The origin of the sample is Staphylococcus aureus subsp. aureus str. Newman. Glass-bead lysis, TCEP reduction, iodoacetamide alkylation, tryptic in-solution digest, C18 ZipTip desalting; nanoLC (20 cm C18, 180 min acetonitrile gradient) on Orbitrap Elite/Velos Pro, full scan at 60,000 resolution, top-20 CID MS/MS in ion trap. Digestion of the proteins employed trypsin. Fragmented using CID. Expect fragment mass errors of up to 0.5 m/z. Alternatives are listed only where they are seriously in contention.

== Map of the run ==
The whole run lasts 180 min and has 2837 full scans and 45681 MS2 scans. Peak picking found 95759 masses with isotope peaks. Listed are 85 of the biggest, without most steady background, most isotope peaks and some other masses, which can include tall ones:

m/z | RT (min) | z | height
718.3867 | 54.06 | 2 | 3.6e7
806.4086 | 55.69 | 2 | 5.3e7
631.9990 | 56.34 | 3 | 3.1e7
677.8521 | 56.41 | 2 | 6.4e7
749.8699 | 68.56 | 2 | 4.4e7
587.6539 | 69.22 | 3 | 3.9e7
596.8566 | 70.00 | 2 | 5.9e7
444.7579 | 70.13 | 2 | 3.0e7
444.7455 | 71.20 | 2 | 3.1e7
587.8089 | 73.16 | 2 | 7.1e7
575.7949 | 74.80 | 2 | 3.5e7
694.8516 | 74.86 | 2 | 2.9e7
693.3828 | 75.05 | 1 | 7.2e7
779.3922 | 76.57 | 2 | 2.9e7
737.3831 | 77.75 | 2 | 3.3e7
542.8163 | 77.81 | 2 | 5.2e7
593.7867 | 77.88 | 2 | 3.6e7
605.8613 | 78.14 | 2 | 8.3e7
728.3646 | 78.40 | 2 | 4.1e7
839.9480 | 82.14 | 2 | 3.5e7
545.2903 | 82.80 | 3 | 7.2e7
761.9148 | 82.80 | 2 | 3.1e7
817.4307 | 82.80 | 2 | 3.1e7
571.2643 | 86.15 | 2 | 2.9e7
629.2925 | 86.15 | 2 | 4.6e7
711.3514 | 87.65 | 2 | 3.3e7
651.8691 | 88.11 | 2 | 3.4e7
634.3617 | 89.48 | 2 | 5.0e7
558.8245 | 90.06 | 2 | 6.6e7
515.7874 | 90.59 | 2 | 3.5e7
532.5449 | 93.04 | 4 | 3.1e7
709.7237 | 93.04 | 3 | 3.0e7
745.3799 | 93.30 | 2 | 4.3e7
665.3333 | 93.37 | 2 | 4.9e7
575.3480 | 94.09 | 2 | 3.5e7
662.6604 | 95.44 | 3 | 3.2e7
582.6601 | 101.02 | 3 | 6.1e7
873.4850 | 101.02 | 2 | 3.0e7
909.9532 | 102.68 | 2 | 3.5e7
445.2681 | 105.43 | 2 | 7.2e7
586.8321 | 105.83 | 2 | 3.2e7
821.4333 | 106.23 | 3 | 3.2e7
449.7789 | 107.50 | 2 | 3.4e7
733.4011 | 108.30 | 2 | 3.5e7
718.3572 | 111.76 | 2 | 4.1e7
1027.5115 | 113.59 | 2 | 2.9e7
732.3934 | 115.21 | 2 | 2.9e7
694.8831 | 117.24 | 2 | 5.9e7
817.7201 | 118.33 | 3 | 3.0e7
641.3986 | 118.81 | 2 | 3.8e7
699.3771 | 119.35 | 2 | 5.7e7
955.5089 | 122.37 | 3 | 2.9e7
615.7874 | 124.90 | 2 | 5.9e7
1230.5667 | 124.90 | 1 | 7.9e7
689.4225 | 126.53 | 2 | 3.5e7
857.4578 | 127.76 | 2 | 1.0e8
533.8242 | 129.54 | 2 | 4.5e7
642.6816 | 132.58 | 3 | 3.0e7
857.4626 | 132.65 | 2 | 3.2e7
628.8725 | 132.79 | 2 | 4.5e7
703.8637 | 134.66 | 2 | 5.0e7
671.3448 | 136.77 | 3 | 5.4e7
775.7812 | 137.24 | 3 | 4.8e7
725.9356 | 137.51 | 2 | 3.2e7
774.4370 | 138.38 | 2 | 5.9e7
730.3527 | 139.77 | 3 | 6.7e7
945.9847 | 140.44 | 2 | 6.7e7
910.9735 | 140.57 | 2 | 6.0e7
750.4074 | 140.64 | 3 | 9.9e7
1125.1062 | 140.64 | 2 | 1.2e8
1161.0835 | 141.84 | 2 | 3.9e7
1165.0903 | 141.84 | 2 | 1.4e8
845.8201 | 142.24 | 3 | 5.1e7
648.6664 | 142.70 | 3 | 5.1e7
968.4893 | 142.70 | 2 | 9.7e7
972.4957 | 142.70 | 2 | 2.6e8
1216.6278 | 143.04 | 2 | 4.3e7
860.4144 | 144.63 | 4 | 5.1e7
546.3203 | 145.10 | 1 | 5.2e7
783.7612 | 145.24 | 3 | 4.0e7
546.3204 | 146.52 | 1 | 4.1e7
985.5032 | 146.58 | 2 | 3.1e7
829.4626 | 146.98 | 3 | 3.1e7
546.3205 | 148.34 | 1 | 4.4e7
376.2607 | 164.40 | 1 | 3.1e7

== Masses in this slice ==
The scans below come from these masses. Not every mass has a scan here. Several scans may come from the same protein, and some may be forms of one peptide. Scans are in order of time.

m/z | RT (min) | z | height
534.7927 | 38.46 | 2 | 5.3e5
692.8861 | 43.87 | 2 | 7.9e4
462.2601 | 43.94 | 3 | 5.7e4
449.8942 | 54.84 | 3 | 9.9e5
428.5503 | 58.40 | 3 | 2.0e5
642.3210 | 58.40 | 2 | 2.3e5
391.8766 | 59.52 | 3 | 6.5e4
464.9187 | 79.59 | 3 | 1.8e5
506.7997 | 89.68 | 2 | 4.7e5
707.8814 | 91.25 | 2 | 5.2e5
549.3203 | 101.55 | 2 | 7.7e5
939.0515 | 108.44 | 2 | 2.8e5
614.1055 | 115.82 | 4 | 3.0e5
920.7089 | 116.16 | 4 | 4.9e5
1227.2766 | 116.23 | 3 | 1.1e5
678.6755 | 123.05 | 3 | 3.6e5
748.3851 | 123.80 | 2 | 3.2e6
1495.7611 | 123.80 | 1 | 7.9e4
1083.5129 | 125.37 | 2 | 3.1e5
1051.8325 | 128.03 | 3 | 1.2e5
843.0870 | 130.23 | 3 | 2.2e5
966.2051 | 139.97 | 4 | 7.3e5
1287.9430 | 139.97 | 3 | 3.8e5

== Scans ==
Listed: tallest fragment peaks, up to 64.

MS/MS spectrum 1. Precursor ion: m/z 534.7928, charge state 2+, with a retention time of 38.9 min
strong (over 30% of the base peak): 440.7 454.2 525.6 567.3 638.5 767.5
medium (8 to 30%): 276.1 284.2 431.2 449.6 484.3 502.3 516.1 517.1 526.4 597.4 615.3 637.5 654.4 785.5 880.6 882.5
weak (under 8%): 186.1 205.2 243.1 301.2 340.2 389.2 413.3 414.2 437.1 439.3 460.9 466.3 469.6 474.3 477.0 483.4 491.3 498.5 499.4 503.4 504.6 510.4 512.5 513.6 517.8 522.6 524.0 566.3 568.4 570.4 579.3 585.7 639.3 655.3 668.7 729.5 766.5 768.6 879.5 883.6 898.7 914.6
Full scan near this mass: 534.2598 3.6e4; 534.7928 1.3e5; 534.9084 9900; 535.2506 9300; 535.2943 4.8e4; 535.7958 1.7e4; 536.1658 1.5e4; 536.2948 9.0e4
Fragment matches:
| m/z | ion |
|---|---|
| 340.2 | y3 |
| 454.2 | y4 |
| 567.3 | y5 |
| 638.5 | y6 |
| 767.5 | y7 |
| 880.6 | y8 |
| 440.7 | y8^2 |
| 491.3 | y9^2 |
| 431.2 | b4 |
| 502.3 | b5 |
| 615.3 | b6 |
| 729.5 | b7 |
| 284.2 | b3-18 |
| 484.3 | b5-18 |
| 597.4 | b6-18 |
| 474.3 | a5 |
| 525.6 | parent-18^2 |
| 503.4 | b5 13C |
| 568.4 | y5 13C |
| 639.3 | y6 13C |
| 768.6 | y7 13C |
Candidates, best first:
1. STIEAINNAK(+8.01), probability 99%

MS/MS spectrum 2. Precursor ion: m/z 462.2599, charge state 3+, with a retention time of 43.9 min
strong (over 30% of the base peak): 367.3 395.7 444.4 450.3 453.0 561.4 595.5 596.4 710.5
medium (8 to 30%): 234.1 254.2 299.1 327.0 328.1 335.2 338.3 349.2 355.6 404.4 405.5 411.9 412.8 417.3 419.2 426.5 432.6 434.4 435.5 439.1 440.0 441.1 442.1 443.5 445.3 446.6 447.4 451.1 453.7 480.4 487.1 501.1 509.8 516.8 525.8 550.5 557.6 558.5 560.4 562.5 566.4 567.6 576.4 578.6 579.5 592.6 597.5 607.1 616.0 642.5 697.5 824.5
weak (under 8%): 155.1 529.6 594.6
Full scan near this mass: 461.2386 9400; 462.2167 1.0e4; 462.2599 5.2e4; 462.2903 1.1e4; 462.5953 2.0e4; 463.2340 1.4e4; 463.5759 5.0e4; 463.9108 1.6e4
Fragment matches:
| m/z | ion |
|---|---|
| 155.1 | y1 |
| 254.2 | y2 |
| 367.3 | y3 |
| 480.4 | y4 |
| 595.5 | y5 |
| 710.5 | y6 |
| 824.5 | y7 |
| 412.8 | y7^2 |
| 525.8 | y9^2 |
| 576.4 | y10^2 |
| 234.1 | b2 |
| 335.2 | b3 |
| 561.4 | b5 |
| 338.3 | b6^2 |
| 395.7 | b7^2 |
| 453.0 | b8^2 |
| 509.8 | b9^2 |
| 566.4 | b10^2 |
| 444.4 | b8-18^2 |
| 616.0 | b11^2 or y11-18^2 |
| 562.5 | b5 13C |
Candidates, best first:
1. K(+8.01)PTPENDDILVK(+8.01), probability 99%

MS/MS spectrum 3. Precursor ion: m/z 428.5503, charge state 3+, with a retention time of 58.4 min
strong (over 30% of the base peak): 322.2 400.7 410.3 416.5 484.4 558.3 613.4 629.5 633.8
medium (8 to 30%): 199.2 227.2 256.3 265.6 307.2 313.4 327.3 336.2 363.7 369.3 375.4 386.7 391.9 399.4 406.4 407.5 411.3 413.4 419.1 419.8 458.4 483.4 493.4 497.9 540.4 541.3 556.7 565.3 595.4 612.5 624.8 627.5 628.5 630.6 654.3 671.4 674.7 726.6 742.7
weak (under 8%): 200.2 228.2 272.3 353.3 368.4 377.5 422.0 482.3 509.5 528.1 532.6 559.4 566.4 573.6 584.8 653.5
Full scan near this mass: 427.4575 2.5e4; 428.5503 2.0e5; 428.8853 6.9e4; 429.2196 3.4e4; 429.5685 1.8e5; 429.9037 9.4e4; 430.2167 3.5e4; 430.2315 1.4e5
Fragment matches:
| m/z | ion |
|---|---|
| 256.3 | y2 |
| 369.3 | y3 |
| 484.4 | y4 |
| 613.4 | y5 |
| 307.2 | y5^2 |
| 726.6 | y6 |
| 558.3 | b4 |
| 671.4 | b5 |
| 336.2 | b5^2 |
| 400.7 | b6^2 |
| 458.4 | b7^2 |
| 565.3 | b9^2 |
| 391.9 | b6-18^2 |
| 559.4 | b4 13C |
Candidates, best first:
1. QHEYLEDITK(+8.01), probability 99%

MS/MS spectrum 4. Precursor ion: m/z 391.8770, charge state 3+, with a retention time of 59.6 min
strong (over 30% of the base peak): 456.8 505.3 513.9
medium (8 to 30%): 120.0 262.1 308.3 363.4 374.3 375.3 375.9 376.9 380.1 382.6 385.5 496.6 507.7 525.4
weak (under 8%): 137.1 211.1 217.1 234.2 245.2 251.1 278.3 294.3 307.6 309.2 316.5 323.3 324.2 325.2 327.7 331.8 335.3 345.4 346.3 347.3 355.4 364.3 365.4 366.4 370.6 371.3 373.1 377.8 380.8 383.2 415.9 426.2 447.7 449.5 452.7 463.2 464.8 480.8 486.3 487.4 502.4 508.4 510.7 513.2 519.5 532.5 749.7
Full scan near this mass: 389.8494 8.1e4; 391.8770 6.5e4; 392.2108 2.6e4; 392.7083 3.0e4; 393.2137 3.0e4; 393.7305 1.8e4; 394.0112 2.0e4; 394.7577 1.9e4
Fragment matches:
| m/z | ion |
|---|---|
| 355.4 | y3 |
| 525.4 | y5 |
| 456.8 | y8^2 |
| 513.9 | y9^2 |
| 262.1 | b2 |
| 120.0 | imm. F |
Candidates, best first:
1. FNYSHGLSLK(+8.01), probability 99%

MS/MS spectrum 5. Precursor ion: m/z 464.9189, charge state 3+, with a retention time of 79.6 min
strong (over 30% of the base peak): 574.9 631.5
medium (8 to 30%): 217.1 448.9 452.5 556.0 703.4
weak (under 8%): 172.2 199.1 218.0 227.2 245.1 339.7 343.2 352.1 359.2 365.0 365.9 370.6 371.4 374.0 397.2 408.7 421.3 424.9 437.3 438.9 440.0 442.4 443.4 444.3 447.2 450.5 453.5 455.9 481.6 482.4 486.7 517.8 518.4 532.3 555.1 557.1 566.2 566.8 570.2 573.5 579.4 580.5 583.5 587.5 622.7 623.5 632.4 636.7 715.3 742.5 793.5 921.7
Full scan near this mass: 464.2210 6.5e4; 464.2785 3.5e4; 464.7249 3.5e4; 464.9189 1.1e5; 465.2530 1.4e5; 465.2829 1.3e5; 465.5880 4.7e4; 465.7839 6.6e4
Fragment matches:
| m/z | ion |
|---|---|
| 579.4 | y5 |
| 793.5 | y7 |
| 517.8 | y9^2 |
| 574.9 | y10^2 |
| 631.5 | y11^2 |
| 245.1 | b2 |
| 359.2 | b3 |
| 715.3 | b6 |
| 452.5 | y8-18^2 |
| 217.1 | a2 |
Candidates, best first:
1. MLNIQDVSHLSK(+8.01), probability 99%

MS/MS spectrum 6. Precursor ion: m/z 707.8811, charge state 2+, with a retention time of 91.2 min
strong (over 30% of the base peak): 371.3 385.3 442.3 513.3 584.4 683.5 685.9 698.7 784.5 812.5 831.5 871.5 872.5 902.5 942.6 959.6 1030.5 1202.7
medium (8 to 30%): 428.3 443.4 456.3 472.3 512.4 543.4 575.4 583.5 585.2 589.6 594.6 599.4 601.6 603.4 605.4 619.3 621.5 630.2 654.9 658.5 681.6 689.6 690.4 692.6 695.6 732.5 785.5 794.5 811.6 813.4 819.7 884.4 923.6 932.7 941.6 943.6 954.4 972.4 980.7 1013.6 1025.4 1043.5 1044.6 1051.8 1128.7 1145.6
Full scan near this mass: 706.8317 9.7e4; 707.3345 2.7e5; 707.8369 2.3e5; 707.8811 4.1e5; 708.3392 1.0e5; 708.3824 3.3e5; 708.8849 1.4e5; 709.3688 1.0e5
Fragment matches:
| m/z | ion |
|---|---|
| 513.3 | y4 |
| 584.4 | y5 |
| 683.5 | y6 |
| 812.5 | y7 |
| 959.6 | y8 |
| 1145.6 | y10 |
| 1202.7 | y11 |
| 658.5 | y12^2 |
| 456.3 | b5 |
| 603.4 | b6 |
| 732.5 | b7 |
| 831.5 | b8 |
| 902.5 | b9 |
| 794.5 | y7-18 |
| 941.6 | y8-18 |
| 1128.7 | y10-17 |
| 884.4 | b9-18 |
| 428.3 | a5 |
| 575.4 | a6 |
| 385.3 | y3 or b4 |
| 1013.6 | y9-17 or b10-17 |
| 1030.5 | y9 or b10 |
| 698.7 | parent-18^2 |
| 585.2 | y5 13C |
| 813.4 | y7 13C |
Candidates, best first:
1. VIGDAFEVAQTVR(+10.01), probability 99%

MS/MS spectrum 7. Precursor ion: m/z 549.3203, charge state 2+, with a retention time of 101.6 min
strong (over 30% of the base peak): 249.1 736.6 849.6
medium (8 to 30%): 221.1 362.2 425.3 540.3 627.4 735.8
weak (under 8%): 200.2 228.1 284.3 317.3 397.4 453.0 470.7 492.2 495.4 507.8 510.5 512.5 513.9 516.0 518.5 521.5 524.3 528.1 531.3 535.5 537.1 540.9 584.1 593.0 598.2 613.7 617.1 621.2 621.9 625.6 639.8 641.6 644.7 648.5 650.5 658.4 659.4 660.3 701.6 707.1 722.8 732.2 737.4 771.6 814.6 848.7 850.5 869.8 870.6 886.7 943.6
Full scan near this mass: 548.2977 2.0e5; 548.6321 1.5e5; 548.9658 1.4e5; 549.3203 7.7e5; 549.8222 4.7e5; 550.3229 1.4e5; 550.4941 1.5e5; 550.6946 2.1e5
Fragment matches:
| m/z | ion |
|---|---|
| 736.6 | y6 |
| 849.6 | y7 |
| 425.3 | y7^2 |
| 249.1 | b2 |
| 362.2 | b3 |
| 814.6 | b7 |
| 221.1 | a2 |
| 540.3 | parent-18^2 |
| 737.4 | y6 13C |
| 850.5 | y7 13C |
Candidates, best first:
1. TFLPELIEK(+8.01), probability 99%

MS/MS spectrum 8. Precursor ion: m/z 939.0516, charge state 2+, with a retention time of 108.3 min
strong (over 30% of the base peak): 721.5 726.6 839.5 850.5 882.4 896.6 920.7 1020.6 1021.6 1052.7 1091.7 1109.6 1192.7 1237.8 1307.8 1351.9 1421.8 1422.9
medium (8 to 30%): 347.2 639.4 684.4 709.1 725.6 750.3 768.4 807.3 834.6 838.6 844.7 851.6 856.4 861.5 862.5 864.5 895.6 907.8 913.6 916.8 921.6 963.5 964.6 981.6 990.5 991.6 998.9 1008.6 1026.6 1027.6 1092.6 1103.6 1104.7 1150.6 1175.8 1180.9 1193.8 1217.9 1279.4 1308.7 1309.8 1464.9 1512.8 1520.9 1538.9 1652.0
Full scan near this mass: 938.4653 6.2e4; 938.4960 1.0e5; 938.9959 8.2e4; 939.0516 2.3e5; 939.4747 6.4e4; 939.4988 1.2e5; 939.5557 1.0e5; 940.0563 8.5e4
Fragment matches:
| m/z | ion |
|---|---|
| 639.4 | y6 |
| 839.5 | y8 |
| 896.6 | y9 |
| 1052.7 | y11 |
| 1109.6 | y12 |
| 1237.8 | y14 |
| 1351.9 | y15 |
| 1464.9 | y16 |
| 895.6 | y19^2 |
| 768.4 | b8 |
| 981.6 | b11 |
| 1309.8 | b15 |
| 1538.9 | b17 |
| 1652.0 | b18 |
| 864.5 | b10-18 |
| 963.5 | b11-18 |
| 1020.6 | b12-18 |
| 1520.9 | b17-18 |
| 1021.6 | b12-18 13C |
Candidates, best first:
1. SVLIINGAGGVGSIATQIAK(+8.01), probability 99%

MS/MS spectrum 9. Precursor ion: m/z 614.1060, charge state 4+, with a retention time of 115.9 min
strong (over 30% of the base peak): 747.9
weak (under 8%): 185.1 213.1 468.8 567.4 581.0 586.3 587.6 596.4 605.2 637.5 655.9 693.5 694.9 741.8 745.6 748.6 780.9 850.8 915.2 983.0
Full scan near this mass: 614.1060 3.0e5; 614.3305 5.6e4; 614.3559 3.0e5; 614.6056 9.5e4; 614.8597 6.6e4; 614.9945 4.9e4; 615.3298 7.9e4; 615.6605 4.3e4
Fragment matches:
| m/z | ion |
|---|---|
| 581.0 | y10^2 |
| 745.6 | y13^2 |
| 655.9 | y17^3 |
| 693.5 | y18^3 |
| 780.9 | y20^3 |
| 747.9 | b13^2 or y19^3 |
Candidates, best first:
1. LVYIK(+8.01)EPITDLSLENIQAHLK(+8.01), probability 99%

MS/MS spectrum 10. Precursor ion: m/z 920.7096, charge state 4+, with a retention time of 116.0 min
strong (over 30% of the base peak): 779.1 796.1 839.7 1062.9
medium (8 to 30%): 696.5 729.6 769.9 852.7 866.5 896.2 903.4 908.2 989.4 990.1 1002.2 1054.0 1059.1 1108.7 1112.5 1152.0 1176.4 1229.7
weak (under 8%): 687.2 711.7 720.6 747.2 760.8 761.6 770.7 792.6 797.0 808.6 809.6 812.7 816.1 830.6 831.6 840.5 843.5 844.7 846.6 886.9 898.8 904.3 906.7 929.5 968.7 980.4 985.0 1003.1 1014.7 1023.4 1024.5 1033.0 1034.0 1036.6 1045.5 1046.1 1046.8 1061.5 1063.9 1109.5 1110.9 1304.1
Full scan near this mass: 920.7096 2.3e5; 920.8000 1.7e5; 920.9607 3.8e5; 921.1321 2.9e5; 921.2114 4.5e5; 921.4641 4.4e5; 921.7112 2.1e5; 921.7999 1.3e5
Fragment matches:
| m/z | ion |
|---|---|
| 846.6 | y7 |
| 796.1 | y13^2 |
| 839.7 | y14^2 |
| 896.2 | y15^2 |
| 989.4 | y17^2 |
| 1062.9 | y18^2 |
| 1112.5 | y19^2 |
| 1176.4 | y20^2 |
| 1108.7 | y29^3 |
| 1152.0 | y30^3 |
| 929.5 | b8 |
| 729.6 | b13^2 |
| 779.1 | b14^2 |
| 852.7 | b15^2 |
| 1002.2 | b18^2 |
| 908.2 | b16-18^2 |
Candidates, best first:
1. NIESGHYQPTTTQVFEGLSPENLYQAHQLLEK(+8.01), probability 90%

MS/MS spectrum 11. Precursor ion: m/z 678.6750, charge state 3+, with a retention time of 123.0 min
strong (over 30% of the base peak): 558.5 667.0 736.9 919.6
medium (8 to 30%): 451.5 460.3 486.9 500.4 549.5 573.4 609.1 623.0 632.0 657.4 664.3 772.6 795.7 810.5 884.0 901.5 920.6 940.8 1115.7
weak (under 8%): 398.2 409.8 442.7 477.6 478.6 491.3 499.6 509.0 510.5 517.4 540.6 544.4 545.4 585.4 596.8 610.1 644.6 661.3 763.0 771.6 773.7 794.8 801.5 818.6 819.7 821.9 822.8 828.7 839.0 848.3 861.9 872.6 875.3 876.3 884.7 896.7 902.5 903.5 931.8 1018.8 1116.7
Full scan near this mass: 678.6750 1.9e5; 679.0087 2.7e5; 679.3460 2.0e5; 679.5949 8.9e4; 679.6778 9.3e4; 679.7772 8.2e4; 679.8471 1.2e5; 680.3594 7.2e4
Fragment matches:
| m/z | ion |
|---|---|
| 510.5 | y4 |
| 657.4 | y5 |
| 772.6 | y6 |
| 1018.8 | y8 |
| 609.1 | y10^2 |
| 818.6 | b6 |
| 509.0 | b8^2 |
| 632.0 | b10^2 |
| 763.0 | b12^2 |
| 884.0 | b14^2 |
| 940.8 | b15^2 |
| 623.0 | b10-18^2 |
| 810.5 | b13-18^2 |
| 460.3 | b7^2 or y7^2 |
| 549.5 | b9-18^2 or y9-18^2 |
| 558.5 | y9^2 or b9^2 |
| 901.5 | b7-18 or y7-18 |
| 919.6 | y7 or b7 |
| 1115.7 | y9 or b9 |
| 773.7 | y6 13C |
Candidates, best first:
1. QYHPYETPVFDFIEIK(+8.01), probability 99%

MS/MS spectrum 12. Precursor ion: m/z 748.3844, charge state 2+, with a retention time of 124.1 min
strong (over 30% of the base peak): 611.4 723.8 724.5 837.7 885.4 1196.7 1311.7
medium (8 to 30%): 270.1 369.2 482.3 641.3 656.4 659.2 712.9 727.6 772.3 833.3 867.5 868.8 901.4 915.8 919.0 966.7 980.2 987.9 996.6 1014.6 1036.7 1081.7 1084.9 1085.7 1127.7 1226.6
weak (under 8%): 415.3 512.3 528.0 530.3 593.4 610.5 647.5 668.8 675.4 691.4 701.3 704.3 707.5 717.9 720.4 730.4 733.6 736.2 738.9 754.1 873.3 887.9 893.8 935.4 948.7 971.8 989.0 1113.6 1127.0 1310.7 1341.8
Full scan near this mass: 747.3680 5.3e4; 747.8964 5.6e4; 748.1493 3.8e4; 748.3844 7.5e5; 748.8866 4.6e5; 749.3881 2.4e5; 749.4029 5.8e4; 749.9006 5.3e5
Fragment matches:
| m/z | ion |
|---|---|
| 270.1 | y2 |
| 369.2 | y3 |
| 482.3 | y4 |
| 611.4 | y5 |
| 724.5 | y6 |
| 837.7 | y7 |
| 966.7 | y8 |
| 1081.7 | y9 |
| 1196.7 | y10 |
| 1311.7 | y11 |
| 656.4 | y11^2 |
| 712.9 | y12^2 |
| 415.3 | b4 |
| 530.3 | b5 |
| 659.2 | b6 |
| 772.3 | b7 |
| 885.4 | b8 |
| 1014.6 | b9 |
| 1127.7 | b10 |
| 1226.6 | b11 |
| 1341.8 | b12 |
| 593.4 | y5-18 |
| 707.5 | y6-17 |
| 948.7 | y8-18 |
| 512.3 | b5-18 |
| 641.3 | b6-18 |
| 867.5 | b8-18 |
| 996.6 | b9-18 |
Candidates, best first:
1. ALDDDEIIELVDK(+8.01), probability 99%

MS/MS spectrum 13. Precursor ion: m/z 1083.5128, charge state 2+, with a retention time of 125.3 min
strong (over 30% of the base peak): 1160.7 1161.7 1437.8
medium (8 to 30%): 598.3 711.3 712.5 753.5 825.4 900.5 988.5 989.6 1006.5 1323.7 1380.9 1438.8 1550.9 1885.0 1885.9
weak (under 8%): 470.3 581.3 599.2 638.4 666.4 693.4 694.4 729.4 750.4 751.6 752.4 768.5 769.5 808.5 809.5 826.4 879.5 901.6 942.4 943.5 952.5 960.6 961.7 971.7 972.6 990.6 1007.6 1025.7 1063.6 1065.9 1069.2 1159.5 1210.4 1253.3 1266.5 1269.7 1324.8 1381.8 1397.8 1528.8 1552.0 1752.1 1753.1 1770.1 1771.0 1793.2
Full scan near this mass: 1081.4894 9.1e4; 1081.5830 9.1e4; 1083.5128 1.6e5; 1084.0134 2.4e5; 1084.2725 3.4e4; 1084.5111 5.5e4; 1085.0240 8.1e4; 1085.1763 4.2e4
Fragment matches:
| m/z | ion |
|---|---|
| 638.4 | y5 |
| 753.5 | y6 |
| 900.5 | y7 |
| 1063.6 | y8 |
| 1160.7 | y9 |
| 1323.7 | y10 |
| 1380.9 | y11 |
| 1437.8 | y12 |
| 1550.9 | y13 |
| 729.4 | b6 |
| 1006.5 | b9 |
| 1528.8 | b13 |
| 1885.0 | b16 |
| 470.3 | b4-18 |
| 598.3 | b5-18 |
| 711.3 | b6-18 |
| 768.5 | b7-18 |
| 825.4 | b8-18 |
| 988.5 | b9-18 |
| 901.6 | y7 13C |
| 989.6 | b9-18 13C |
| 1007.6 | b9 13C |
| 1161.7 | y9 13C |
| 1324.8 | y10 13C |
| 1381.8 | y11 13C |
| 1438.8 | y12 13C |
| 1552.0 | y13 13C |
| 1885.9 | b16 13C |
Candidates, best first:
1. EPFNQLGGYPYFDQIDPR(+10.01), probability 99%

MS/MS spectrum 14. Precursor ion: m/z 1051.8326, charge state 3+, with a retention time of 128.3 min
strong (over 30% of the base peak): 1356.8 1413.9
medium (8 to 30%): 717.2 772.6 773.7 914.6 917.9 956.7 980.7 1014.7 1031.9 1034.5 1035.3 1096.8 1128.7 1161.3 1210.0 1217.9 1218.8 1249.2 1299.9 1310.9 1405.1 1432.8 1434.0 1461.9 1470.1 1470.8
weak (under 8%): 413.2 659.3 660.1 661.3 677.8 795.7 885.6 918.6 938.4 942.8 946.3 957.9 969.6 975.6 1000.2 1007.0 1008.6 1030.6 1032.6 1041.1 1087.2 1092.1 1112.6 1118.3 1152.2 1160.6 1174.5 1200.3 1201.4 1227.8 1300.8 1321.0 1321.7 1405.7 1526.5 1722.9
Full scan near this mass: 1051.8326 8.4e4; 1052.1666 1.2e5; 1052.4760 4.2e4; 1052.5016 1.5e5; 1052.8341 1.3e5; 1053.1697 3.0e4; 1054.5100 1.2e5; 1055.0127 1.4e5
Fragment matches:
| m/z | ion |
|---|---|
| 413.2 | y4 |
| 659.3 | y6 |
| 772.6 | y7 |
| 885.6 | y8 |
| 956.7 | y9 |
| 1432.8 | y13 |
| 717.2 | y13^2 |
| 773.7 | y14^2 |
| 917.9 | y17^2 |
| 1031.9 | y19^2 |
| 1160.6 | y21^2 |
| 1217.9 | y22^2 |
| 1470.1 | y26^2 |
| 938.4 | y9-18 |
| 946.3 | b8-17 |
| 957.9 | y9 13C |
| 1434.0 | y13 13C |
Candidates, best first:
1. NTINNYNEELDSSNIPEHIAIIMDGNGR(+10.01), probability 90%

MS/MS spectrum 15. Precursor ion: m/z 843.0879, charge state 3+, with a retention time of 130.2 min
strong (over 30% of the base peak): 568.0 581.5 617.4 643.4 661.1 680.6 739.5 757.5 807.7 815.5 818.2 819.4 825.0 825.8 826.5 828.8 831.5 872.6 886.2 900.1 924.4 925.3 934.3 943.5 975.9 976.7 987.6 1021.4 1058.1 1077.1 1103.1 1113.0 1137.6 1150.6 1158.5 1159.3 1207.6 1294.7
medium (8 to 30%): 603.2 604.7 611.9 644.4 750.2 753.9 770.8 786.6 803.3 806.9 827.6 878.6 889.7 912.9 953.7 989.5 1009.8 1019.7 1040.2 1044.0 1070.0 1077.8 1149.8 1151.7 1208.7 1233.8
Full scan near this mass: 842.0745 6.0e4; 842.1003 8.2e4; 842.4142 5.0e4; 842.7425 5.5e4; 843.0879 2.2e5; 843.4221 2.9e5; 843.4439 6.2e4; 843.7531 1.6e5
Fragment matches:
| m/z | ion |
|---|---|
| 757.5 | y7 |
| 872.6 | y8 |
| 987.6 | y9 |
| 1150.6 | y10 |
| 1207.6 | y11 |
| 604.7 | y11^2 |
| 1294.7 | y12 |
| 753.9 | y14^2 |
| 568.0 | b10^2 |
| 1233.8 | b11 |
| 617.4 | b11^2 |
| 661.1 | b12^2 |
| 828.8 | b15^2 |
| 886.2 | b16^2 |
| 1019.7 | b19^2 |
| 1077.1 | b20^2 |
| 1149.8 | b21-18^2 |
| 1151.7 | y10 13C |
| 1208.7 | y11 13C |
Candidates, best first:
1. MLNHAMPILLVSGYDDPLGDYGK(+8.01), probability 99%

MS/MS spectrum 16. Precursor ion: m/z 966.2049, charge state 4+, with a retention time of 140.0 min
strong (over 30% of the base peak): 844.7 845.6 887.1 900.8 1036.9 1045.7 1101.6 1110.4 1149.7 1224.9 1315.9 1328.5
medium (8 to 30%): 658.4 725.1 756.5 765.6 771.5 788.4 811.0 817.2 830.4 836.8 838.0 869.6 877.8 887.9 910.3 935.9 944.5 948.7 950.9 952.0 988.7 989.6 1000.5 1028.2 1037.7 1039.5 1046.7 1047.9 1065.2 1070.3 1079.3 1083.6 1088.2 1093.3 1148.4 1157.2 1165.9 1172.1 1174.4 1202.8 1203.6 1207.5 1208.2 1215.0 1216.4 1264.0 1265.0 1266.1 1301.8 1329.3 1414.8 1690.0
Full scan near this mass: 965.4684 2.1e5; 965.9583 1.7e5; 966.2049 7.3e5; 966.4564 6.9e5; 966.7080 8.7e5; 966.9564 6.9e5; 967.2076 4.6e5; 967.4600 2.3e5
Fragment matches:
| m/z | ion |
|---|---|
| 988.7 | y16^2 |
| 1045.7 | y17^2 |
| 1110.4 | y18^2 |
| 1224.9 | y20^2 |
| 910.3 | b8 |
| 1039.5 | b9 |
| 1315.9 | b11 |
| 658.4 | b11^2 |
| 1414.8 | b12 |
| 887.1 | b15^2 |
Candidates, best first:
1. DK(+8.01)SELTDIEYIVTQENGTEPPFMNEYWNHFAK(+8.01), probability 90%

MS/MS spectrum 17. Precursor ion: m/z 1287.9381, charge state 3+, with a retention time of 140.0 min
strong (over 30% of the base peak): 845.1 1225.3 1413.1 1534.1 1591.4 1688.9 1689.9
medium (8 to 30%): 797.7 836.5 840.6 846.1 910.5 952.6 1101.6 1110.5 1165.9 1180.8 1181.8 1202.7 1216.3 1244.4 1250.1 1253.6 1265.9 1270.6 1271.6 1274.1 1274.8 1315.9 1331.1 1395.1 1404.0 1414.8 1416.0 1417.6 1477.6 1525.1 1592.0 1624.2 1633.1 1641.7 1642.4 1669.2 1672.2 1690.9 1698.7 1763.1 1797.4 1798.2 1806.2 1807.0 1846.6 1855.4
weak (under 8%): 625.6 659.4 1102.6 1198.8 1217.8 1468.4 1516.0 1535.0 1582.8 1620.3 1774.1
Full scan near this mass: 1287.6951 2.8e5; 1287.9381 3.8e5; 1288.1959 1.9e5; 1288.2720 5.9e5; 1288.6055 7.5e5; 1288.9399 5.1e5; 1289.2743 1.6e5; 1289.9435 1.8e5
The same neutral mass as scan 16, in a different charge state and at about the same time. The peaks in common include scan 16's b8, b12 and y18^2.
Fragment matches:
| m/z | ion |
|---|---|
| 1592.0 | y12 |
| 1688.9 | y13 |
| 845.1 | y13^2 |
| 659.4 | y16^3 |
| 1110.5 | y18^2 |
| 1274.1 | y21^2 |
| 1641.7 | y27^2 |
| 1806.2 | y30^2 |
| 910.5 | b8 |
| 1202.7 | b10 |
| 1414.8 | b12 |
| 1516.0 | b13 |
| 1477.6 | y11-17 |
| 1250.1 | y31^3 or b22-17^2 |
Candidates, best first:
1. DK(+8.01)SELTDIEYIVTQENGTEPPFMNEYWNHFAK(+8.01), probability 90%

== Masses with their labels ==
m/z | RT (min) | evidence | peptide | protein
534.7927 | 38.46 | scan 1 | STIEAINNAK(+8.01) | uppS
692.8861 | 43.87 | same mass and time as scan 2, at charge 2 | K(+8.01)PTPENDDILVK(+8.01) | Zinc-type alcohol dehydrogenase-like protein (A0A0H3K9W7)
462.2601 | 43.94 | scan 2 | K(+8.01)PTPENDDILVK(+8.01) | Zinc-type alcohol dehydrogenase-like protein (A0A0H3K9W7)
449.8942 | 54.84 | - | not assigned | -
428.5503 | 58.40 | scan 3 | QHEYLEDITK(+8.01) | Zinc-type alcohol dehydrogenase-like protein (A0A0H3K9W7)
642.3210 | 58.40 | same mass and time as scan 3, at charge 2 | QHEYLEDITK(+8.01) | Zinc-type alcohol dehydrogenase-like protein (A0A0H3K9W7)
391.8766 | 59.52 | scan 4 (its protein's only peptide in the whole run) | FNYSHGLSLK(+8.01) | Uncharacterized protein (A0A0H3KA48) (rests on one peptide)
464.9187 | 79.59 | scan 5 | MLNIQDVSHLSK(+8.01) | Uncharacterized protein (A0A0H3K6W8)
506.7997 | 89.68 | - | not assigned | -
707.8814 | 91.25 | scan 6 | VIGDAFEVAQTVR(+10.01) | Hydrolase (A0A0H3KG67)
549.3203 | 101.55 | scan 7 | TFLPELIEK(+8.01) | uppS
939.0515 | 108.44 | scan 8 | SVLIINGAGGVGSIATQIAK(+8.01) | Zinc-type alcohol dehydrogenase-like protein (A0A0H3K9W7)
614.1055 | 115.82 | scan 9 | LVYIK(+8.01)EPITDLSLENIQAHLK(+8.01) | Uncharacterized protein (A0A0H3K6W8)
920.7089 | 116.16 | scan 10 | NIESGHYQPTTTQVFEGLSPENLYQAHQLLEK(+8.01) | Zinc-type alcohol dehydrogenase-like protein (A0A0H3K9W7)
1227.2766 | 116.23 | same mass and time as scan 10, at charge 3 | NIESGHYQPTTTQVFEGLSPENLYQAHQLLEK(+8.01) | Zinc-type alcohol dehydrogenase-like protein (A0A0H3K9W7)
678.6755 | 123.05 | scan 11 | QYHPYETPVFDFIEIK(+8.01) | SAV1559
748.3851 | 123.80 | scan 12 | ALDDDEIIELVDK(+8.01) | msrB
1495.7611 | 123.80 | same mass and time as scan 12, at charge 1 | ALDDDEIIELVDK(+8.01) | msrB
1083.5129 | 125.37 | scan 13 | EPFNQLGGYPYFDQIDPR(+10.01) | Uncharacterized protein (A0A0H3K6W8)
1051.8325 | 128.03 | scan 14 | NTINNYNEELDSSNIPEHIAIIMDGNGR(+10.01) | uppS
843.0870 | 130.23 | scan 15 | MLNHAMPILLVSGYDDPLGDYGK(+8.01) | Hydrolase (A0A0H3KG67)
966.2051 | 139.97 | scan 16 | DK(+8.01)SELTDIEYIVTQENGTEPPFMNEYWNHFAK(+8.01) | msrB
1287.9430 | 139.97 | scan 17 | DK(+8.01)SELTDIEYIVTQENGTEPPFMNEYWNHFAK(+8.01) | msrB

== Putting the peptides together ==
- Scans 1, 7 and 14: 3 peptides of Isoprenyl transferase (uppS, P60476). These scans cover residues 10-37, 102-110 and 126-135 of its 256 residues.
- Scans 2, 3, 8 and 10: 4 peptides of Zinc-type alcohol dehydrogenase-like protein (NWMN_2090, A0A0H3K9W7). These scans cover residues 25-36, 151-170 and 281-322 of its 333 residues.
- Scans 5, 9 and 13: 3 peptides of Uncharacterized protein (NWMN_0777, A0A0H3K6W8). These scans cover residues 1-12, 125-145 and 217-234 of its 292 residues.
- Scans 6 and 15: 2 peptides of Hydrolase (NWMN_1210, A0A0H3KG67). These scans cover residues 84-96 and 230-252 of its 304 residues.
- Scans 12, 16 and 17: 2 peptides of Peptide methionine sulfoxide reductase MsrB (msrB, A6QGX4). These scans cover residues 5-36 and 67-79 of its 142 residues.